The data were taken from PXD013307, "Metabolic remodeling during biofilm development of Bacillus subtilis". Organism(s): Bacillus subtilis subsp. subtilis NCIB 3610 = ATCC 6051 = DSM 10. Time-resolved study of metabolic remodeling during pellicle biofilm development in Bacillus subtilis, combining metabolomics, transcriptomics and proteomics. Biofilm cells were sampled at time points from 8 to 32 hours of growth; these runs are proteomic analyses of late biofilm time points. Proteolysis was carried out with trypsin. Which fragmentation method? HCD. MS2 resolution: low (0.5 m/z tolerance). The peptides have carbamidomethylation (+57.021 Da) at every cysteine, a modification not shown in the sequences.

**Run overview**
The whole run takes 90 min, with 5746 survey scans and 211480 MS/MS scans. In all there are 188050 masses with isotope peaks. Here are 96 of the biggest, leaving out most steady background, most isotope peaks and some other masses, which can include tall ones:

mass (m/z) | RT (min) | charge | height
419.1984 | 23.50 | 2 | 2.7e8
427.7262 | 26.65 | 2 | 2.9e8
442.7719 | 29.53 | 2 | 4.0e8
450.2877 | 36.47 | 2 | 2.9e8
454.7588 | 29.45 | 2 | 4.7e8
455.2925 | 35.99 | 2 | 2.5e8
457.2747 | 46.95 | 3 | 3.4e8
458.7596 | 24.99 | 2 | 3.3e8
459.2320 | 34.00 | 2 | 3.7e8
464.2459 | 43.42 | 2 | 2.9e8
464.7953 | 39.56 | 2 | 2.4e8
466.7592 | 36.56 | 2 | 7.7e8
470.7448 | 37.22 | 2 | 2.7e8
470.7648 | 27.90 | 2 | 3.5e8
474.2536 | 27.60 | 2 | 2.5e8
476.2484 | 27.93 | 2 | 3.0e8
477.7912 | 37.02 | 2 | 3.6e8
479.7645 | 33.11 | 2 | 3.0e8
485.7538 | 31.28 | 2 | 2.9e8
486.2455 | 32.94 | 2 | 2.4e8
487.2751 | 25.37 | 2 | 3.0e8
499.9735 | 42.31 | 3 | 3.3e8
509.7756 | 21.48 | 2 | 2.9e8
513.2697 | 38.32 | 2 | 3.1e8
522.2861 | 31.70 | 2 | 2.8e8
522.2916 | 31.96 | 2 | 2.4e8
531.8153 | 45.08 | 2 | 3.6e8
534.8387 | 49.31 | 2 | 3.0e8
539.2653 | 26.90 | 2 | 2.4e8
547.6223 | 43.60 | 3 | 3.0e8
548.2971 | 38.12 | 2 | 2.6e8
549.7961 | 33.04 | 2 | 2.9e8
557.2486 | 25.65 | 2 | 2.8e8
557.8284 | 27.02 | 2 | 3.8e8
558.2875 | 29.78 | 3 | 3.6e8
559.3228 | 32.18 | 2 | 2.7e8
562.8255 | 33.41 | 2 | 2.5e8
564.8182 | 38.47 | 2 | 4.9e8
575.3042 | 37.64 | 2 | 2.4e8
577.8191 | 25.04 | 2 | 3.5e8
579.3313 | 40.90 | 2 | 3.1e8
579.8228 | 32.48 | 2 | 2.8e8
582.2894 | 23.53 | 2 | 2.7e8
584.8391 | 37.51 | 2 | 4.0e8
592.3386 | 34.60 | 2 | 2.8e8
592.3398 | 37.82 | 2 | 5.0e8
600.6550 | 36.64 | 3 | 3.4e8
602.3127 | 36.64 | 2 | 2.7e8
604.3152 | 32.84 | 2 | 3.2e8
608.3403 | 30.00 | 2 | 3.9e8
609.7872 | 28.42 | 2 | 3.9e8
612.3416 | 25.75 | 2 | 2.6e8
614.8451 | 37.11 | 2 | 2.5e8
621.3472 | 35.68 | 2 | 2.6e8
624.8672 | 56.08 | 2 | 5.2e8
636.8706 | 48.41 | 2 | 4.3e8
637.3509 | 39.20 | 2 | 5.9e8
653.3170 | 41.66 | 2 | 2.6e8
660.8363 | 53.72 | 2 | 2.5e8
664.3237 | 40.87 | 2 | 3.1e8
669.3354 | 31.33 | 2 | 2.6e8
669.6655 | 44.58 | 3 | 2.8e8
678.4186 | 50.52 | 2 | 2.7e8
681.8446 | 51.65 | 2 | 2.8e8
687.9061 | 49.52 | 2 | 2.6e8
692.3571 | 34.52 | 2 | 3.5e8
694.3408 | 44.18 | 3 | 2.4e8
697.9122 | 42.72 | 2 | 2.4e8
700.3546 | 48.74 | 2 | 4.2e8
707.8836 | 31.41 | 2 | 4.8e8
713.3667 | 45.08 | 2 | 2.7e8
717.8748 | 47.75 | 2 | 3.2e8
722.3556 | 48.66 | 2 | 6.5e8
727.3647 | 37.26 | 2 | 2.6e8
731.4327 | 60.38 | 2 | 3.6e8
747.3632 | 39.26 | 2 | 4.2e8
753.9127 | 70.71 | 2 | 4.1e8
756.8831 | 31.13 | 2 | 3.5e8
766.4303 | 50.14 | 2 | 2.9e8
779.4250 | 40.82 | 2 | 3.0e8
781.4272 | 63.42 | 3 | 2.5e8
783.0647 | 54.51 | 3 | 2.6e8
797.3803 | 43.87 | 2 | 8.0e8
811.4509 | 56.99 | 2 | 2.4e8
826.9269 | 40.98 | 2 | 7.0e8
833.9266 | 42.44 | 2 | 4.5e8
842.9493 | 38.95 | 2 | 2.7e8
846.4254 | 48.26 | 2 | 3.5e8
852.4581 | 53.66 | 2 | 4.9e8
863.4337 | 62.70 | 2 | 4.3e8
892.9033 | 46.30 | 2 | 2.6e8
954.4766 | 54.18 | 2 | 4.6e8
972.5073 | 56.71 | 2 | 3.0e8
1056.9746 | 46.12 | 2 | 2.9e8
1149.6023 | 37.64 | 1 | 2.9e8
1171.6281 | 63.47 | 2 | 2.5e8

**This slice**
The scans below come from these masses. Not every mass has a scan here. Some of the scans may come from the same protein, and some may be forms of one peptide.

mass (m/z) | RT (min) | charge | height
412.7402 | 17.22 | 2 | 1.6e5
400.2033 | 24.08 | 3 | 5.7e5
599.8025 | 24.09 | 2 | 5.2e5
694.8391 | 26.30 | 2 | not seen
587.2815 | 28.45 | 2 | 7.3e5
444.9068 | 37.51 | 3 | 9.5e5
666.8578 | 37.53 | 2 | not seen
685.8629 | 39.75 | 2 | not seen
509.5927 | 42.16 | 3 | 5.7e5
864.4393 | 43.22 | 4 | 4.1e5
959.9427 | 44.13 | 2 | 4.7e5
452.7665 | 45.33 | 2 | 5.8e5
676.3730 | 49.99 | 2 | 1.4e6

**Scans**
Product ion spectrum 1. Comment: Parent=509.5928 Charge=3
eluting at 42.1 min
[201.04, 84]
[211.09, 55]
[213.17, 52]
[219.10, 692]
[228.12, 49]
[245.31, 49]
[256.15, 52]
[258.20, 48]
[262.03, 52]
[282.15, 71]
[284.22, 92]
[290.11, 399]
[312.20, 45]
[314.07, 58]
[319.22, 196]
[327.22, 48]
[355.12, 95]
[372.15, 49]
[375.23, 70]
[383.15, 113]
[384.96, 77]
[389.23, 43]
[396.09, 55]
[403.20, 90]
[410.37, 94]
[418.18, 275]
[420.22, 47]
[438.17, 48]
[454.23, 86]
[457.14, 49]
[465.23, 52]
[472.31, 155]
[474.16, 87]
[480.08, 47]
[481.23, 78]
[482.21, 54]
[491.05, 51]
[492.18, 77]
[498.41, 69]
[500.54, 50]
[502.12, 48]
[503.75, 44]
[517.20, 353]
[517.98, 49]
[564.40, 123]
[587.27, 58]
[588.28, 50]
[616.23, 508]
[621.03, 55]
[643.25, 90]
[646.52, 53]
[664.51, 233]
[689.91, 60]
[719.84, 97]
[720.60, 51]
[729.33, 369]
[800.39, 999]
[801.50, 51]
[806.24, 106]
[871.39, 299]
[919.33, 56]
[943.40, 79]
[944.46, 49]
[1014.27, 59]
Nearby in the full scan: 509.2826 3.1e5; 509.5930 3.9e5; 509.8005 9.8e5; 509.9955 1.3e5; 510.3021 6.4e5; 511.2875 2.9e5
Identified fragments: 643.25 y5, 806.24 y6, 943.40 y7, 472.31 y7²⁺, 564.40 y9²⁺, 664.51 y11²⁺, 258.20 y2-H2O, 383.15 b4-NH3, 719.84 y12-NH3²⁺ or y12-H2O²⁺, 944.46 y7 M+1
Hits:
#1 AQSLLAHYFGYEK | favoured

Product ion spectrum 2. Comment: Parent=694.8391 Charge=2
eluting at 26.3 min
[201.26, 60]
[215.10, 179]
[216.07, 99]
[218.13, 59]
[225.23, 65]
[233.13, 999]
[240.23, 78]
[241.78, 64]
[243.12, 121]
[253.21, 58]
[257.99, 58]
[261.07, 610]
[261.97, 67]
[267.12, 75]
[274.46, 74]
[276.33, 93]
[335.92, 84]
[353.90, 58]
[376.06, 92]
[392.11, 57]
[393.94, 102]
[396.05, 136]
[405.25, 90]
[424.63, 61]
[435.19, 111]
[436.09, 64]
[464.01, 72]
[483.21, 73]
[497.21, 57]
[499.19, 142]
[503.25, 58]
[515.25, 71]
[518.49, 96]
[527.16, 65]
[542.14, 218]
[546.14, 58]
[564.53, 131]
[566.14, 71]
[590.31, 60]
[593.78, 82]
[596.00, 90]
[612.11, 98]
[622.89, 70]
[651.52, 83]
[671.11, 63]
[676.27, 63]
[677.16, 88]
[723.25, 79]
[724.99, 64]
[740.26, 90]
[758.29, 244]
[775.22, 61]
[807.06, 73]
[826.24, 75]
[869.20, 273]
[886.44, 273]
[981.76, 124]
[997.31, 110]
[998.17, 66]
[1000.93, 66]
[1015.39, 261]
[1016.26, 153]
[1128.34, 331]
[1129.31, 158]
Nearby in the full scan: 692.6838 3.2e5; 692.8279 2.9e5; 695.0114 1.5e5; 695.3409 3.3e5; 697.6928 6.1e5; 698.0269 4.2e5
Identified fragments: 276.33 y2, 405.25 y3, 542.14 y4, 758.29 y6, 886.44 y7, 1015.39 y8, 1128.34 y9, 261.07 b2, 503.25 b4, 740.26 y6-H2O, 997.31 y8-H2O, 243.12 b2-H2O, 233.13 a2, 998.17 y8-H2O M+1, 1016.26 y8 M+1, 1129.31 y9 M+1
Hits:
#1 FLIEQSEHEEK | secure

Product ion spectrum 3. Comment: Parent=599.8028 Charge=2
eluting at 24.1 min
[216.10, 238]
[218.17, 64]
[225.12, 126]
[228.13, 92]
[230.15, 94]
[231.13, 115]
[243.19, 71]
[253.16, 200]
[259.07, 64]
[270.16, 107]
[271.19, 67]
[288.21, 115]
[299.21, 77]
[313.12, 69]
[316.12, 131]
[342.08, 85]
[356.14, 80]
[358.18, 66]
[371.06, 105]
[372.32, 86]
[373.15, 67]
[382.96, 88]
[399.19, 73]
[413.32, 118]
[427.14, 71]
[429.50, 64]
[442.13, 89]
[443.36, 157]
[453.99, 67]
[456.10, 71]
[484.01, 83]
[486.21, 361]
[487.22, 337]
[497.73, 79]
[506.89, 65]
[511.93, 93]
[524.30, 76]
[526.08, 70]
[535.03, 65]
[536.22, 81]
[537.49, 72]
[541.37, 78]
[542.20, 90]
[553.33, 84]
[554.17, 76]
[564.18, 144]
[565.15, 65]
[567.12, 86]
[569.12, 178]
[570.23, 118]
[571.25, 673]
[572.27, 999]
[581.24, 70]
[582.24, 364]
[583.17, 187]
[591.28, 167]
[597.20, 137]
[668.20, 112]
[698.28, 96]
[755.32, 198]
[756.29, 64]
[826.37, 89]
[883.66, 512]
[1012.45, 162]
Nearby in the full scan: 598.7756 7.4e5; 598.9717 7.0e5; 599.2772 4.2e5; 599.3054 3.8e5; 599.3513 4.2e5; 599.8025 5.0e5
Identified fragments: 413.32 y3, 526.08 y4, 597.20 y5, 668.20 y6, 755.32 y7, 826.37 y8, 883.66 y9, 442.13 y9²⁺, 1012.45 y10, 506.89 y10²⁺, 316.12 b2, 288.21 a2, 756.29 y7 M+1
Hits:
#1 WEGASAAITHR | secure

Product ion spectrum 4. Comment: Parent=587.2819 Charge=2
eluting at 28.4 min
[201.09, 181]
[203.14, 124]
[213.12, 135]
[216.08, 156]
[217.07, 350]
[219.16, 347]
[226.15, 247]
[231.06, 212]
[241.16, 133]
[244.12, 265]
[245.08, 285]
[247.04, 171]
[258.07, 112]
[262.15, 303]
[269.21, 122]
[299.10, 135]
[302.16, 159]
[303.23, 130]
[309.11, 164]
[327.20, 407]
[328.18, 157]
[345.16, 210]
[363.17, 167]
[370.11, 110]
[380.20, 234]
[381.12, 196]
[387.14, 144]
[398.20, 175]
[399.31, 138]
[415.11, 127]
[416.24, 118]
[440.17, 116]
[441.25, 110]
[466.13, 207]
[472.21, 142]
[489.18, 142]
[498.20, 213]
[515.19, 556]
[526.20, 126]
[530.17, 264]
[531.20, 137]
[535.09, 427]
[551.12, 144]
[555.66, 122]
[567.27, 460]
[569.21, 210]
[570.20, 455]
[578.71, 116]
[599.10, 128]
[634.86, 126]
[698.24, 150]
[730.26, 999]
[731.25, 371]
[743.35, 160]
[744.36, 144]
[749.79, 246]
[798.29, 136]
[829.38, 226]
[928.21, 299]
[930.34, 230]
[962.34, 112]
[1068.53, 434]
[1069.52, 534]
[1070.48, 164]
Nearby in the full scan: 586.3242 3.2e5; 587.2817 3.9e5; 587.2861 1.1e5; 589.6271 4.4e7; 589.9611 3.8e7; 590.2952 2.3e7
Identified fragments: 262.15 y2, 466.13 y4, 567.27 y5, 730.26 y6, 829.38 y7, 930.34 y8, 244.12 b2, 345.16 b3, 245.08 y2-NH3, 226.15 b2-H2O, 327.20 b3-H2O, 216.08 a2, 731.25 y6 M+1
Hits:
#1 ENTVYTGFSR | probable

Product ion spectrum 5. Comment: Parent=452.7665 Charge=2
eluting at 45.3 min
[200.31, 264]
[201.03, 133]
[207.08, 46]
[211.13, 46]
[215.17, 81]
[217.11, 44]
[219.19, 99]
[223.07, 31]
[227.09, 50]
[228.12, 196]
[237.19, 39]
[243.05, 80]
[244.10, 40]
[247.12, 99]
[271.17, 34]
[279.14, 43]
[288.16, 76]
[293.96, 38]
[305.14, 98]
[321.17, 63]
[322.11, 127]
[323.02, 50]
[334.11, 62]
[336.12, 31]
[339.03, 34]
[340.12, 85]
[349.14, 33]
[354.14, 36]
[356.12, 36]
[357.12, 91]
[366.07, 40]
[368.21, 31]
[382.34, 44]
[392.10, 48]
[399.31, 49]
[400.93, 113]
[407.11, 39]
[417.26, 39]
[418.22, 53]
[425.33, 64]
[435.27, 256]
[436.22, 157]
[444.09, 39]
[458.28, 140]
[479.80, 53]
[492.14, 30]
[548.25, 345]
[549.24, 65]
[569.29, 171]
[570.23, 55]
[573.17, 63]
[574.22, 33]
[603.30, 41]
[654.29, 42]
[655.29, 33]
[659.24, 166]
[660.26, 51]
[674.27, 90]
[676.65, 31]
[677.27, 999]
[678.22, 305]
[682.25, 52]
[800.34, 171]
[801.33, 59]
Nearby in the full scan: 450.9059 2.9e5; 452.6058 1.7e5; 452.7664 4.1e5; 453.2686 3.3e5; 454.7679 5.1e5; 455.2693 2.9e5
Identified fragments: 322.11 y2, 435.27 y3, 548.25 y4, 677.27 y5, 228.12 b2, 357.12 b3, 305.14 y2-NH3, 417.26 y3-H2O, 418.22 y3-NH3, 659.24 y5-H2O, 211.13 b2-NH3, 340.12 b3-NH3, 549.24 y4 M+1, 678.22 y5 M+1
Hits:
#1 NIEILFR | probable

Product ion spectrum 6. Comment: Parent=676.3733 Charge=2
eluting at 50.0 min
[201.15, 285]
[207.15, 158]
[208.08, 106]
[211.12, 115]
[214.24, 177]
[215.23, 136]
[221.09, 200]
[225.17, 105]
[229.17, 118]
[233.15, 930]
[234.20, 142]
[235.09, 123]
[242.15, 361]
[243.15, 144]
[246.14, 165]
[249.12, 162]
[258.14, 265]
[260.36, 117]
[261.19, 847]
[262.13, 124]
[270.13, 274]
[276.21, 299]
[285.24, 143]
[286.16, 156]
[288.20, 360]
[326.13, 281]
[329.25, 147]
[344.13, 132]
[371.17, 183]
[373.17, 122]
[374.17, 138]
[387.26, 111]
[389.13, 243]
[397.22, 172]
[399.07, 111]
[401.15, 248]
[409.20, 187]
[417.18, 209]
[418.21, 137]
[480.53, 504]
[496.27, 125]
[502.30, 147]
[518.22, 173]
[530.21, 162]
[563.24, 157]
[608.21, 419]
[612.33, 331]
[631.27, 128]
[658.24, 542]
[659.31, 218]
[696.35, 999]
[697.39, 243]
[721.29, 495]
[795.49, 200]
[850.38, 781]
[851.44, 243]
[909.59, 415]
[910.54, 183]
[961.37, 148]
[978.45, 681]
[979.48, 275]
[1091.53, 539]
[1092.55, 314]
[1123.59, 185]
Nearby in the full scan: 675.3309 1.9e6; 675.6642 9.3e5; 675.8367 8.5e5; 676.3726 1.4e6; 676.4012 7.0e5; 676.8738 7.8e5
Identified fragments: 246.14 y2, 409.20 y3, 608.21 y5, 721.29 y6, 850.38 y7, 978.45 y8, 1091.53 y9, 261.19 b2, 374.17 b3, 502.30 b4, 631.27 b5, 229.17 y2-NH3, 233.15 a2, 851.44 y7 M+1, 979.48 y8 M+1, 1092.55 y9 M+1
Hits:
#1 LFLQEIQAYAR | secure

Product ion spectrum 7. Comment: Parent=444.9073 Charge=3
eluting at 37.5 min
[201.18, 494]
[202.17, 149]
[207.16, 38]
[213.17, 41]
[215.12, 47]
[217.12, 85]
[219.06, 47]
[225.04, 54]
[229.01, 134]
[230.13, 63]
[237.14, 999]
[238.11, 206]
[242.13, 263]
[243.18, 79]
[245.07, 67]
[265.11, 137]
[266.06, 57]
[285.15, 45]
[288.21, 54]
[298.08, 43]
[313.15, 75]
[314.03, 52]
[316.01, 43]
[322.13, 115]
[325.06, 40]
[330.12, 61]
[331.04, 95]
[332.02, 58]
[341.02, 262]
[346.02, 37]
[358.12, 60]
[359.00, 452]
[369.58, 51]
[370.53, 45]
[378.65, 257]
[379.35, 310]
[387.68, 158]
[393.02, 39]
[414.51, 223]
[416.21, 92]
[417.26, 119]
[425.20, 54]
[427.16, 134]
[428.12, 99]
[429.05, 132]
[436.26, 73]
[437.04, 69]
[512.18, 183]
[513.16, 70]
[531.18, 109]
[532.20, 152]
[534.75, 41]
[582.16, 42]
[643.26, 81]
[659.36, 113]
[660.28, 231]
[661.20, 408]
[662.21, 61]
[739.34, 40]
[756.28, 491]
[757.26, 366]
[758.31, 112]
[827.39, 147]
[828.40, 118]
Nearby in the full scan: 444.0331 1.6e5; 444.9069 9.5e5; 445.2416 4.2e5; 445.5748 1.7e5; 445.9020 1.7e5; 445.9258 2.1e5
Identified fragments: 288.21 y2, 425.20 y3, 512.18 y4, 659.36 y5, 756.28 y6, 378.65 y6²⁺, 827.39 y7, 414.51 y7²⁺, 534.75 y10²⁺, 265.11 b2, 393.02 b4, 237.14 a2, 513.16 y4 M+1
Hits:
#1 TYAGIAPFSHIR | secure

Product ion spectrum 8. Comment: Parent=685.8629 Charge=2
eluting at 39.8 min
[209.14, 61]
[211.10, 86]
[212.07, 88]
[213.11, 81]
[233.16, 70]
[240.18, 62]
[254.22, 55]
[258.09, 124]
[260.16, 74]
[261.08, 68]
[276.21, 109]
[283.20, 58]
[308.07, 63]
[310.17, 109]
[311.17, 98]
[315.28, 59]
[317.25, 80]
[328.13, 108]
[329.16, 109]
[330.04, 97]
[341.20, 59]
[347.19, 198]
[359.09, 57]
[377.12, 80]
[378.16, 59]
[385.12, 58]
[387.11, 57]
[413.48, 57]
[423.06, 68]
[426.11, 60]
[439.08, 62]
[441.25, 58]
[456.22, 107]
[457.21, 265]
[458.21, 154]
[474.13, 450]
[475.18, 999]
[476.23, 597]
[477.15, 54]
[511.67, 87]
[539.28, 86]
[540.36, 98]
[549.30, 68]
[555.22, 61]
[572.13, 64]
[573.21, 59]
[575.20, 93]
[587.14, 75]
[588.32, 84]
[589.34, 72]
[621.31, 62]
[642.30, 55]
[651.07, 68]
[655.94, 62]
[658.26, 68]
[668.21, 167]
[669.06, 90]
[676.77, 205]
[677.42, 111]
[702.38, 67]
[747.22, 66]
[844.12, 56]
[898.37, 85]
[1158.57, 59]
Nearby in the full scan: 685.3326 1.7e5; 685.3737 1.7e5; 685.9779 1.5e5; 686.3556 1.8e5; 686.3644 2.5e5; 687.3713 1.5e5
Identified fragments: 260.16 y2, 347.19 y3, 702.38 y6, 439.08 b4, 329.16 y3-H2O, 209.14 b2-NH3, 308.07 b3-NH3, 676.77 precursor-H2O²⁺
Hits:
#1 QPVNDDELLSIK | uncertain

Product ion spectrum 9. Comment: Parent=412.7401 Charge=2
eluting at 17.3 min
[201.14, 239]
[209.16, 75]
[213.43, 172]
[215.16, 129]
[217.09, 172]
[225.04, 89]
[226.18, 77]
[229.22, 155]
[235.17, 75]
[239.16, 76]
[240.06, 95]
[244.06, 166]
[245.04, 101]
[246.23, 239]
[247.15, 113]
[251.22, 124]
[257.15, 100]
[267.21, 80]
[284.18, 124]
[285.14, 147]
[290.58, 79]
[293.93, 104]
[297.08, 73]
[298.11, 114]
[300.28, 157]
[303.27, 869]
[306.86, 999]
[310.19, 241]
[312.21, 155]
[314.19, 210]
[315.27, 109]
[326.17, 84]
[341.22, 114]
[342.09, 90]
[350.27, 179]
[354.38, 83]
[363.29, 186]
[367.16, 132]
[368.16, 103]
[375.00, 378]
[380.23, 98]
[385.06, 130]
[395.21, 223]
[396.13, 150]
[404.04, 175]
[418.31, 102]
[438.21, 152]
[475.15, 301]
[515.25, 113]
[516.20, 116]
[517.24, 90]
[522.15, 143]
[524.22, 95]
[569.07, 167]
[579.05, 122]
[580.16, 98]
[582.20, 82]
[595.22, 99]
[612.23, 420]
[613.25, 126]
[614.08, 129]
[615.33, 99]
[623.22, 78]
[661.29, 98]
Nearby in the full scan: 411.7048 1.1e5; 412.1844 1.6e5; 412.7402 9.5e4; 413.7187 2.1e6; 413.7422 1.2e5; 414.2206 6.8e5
Identified fragments: -
Hits: unidentified

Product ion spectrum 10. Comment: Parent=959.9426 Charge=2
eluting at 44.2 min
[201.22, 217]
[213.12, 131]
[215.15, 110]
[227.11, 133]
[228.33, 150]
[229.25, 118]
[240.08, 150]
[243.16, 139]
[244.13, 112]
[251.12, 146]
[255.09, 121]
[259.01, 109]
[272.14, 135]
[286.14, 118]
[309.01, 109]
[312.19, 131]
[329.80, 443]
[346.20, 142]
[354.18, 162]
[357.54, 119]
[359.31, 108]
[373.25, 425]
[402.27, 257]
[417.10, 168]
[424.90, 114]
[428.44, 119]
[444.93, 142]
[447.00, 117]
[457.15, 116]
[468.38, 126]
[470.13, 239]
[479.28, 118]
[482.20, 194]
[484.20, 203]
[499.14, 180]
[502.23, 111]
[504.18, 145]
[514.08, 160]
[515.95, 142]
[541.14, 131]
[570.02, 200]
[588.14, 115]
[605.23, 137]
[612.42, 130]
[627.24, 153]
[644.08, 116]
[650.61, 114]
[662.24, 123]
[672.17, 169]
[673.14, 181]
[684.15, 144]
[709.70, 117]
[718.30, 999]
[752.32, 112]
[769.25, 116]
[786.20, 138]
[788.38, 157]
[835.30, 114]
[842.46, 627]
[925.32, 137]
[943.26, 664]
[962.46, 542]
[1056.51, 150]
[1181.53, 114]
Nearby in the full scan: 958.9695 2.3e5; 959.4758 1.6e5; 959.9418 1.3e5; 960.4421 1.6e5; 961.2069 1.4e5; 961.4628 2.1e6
Identified fragments: 373.25 y3, 502.23 y4, 842.46 y7, 1056.51 y9, 201.22 b2, 312.19 b3-H2O
Hits:
#1 TVEEASDMTLPGWEPEK | probable

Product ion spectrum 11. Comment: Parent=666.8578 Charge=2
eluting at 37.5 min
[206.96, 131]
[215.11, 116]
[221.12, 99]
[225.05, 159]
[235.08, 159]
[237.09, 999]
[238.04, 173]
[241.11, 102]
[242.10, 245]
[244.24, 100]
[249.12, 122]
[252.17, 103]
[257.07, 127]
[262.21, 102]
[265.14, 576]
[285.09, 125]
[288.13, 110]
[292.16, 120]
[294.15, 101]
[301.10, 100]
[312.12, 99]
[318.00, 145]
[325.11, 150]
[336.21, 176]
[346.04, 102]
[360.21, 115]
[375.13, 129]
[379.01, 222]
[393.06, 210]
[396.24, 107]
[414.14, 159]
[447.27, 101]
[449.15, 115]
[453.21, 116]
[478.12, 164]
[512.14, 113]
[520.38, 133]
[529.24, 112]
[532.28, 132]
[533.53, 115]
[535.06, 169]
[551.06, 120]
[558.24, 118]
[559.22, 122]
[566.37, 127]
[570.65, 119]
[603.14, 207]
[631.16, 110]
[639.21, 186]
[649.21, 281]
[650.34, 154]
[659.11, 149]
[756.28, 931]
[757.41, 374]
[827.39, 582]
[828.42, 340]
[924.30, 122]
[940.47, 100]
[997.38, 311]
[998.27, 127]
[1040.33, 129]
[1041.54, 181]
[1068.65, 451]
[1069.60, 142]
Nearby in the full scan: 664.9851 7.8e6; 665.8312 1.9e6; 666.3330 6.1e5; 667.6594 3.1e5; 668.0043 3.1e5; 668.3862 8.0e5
The same neutral mass as scan 7, in a different charge state and at about the same time. Recurring here: scan 7's b2, b4, y2, y4, y5, y6, y7 and y7²⁺.
Identified fragments: 288.13 y2, 512.14 y4, 659.11 y5, 756.28 y6, 827.39 y7, 414.14 y7²⁺, 940.47 y8, 997.38 y9, 1068.65 y10, 265.14 b2, 336.21 b3, 393.06 b4, 318.00 b3-H2O, 375.13 b4-H2O, 559.22 b6-H2O, 237.09 a2, 478.12 a5, 757.41 y6 M+1, 828.42 y7 M+1, 998.27 y9 M+1, 1069.60 y10 M+1
Hits:
#1 TYAGIAPFSHIR | secure

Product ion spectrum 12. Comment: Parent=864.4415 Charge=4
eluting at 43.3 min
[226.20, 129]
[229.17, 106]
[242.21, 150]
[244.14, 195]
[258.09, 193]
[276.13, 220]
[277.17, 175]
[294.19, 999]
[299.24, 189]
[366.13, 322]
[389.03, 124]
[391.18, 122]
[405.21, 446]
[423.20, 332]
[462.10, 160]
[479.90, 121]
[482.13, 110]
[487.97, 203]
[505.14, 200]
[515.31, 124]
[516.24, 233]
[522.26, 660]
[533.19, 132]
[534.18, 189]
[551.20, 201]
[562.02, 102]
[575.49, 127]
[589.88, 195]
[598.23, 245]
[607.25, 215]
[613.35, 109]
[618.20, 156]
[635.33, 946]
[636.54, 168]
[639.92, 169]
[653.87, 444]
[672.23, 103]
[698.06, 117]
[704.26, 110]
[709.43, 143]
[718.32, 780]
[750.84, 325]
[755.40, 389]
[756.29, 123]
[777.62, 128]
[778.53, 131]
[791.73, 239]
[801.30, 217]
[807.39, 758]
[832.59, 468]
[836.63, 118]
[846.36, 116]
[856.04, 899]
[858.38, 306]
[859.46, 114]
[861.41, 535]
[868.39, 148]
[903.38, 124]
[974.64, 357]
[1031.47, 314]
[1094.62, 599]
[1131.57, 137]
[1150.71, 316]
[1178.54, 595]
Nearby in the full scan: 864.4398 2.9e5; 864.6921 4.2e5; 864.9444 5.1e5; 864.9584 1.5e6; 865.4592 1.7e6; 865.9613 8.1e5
Identified fragments: -
Hits: not identified

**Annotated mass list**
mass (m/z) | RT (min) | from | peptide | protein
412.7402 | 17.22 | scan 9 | unknown | -
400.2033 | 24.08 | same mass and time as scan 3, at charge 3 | WEGASAAITHR | moaE
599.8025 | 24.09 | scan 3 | WEGASAAITHR | moaE
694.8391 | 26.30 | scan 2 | FLIEQSEHEEK | recQ
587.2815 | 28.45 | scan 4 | ENTVYTGFSR | recQ
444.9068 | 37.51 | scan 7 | TYAGIAPFSHIR | uxuA
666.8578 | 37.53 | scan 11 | TYAGIAPFSHIR | uxuA
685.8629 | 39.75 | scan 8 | QPVNDDELLSIK (uncertain) | recQ, if the peptide is right
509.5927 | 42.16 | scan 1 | AQSLLAHYFGYEK (uncertain) | recQ, if the peptide is right
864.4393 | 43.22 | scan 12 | unknown | -
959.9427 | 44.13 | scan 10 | TVEEASDMTLPGWEPEK | uxuA
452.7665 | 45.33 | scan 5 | NIEILFR | recQ
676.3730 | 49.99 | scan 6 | LFLQEIQAYAR | recQ

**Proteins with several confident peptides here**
- Scans 2, 4, 5 and 6: 4 peptides of ATP-dependent DNA helicase RecQ (recQ, O34748). These scans cover residues 157-163, 195-204, 344-354 and 578-588 of its 591 residues. Scans 1 and 8 may belong here too.
- Scans 7, 10 and 11: 2 peptides of Mannonate dehydratase (uxuA, O34346). These scans cover residues 146-162 and 262-273 of its 359 residues.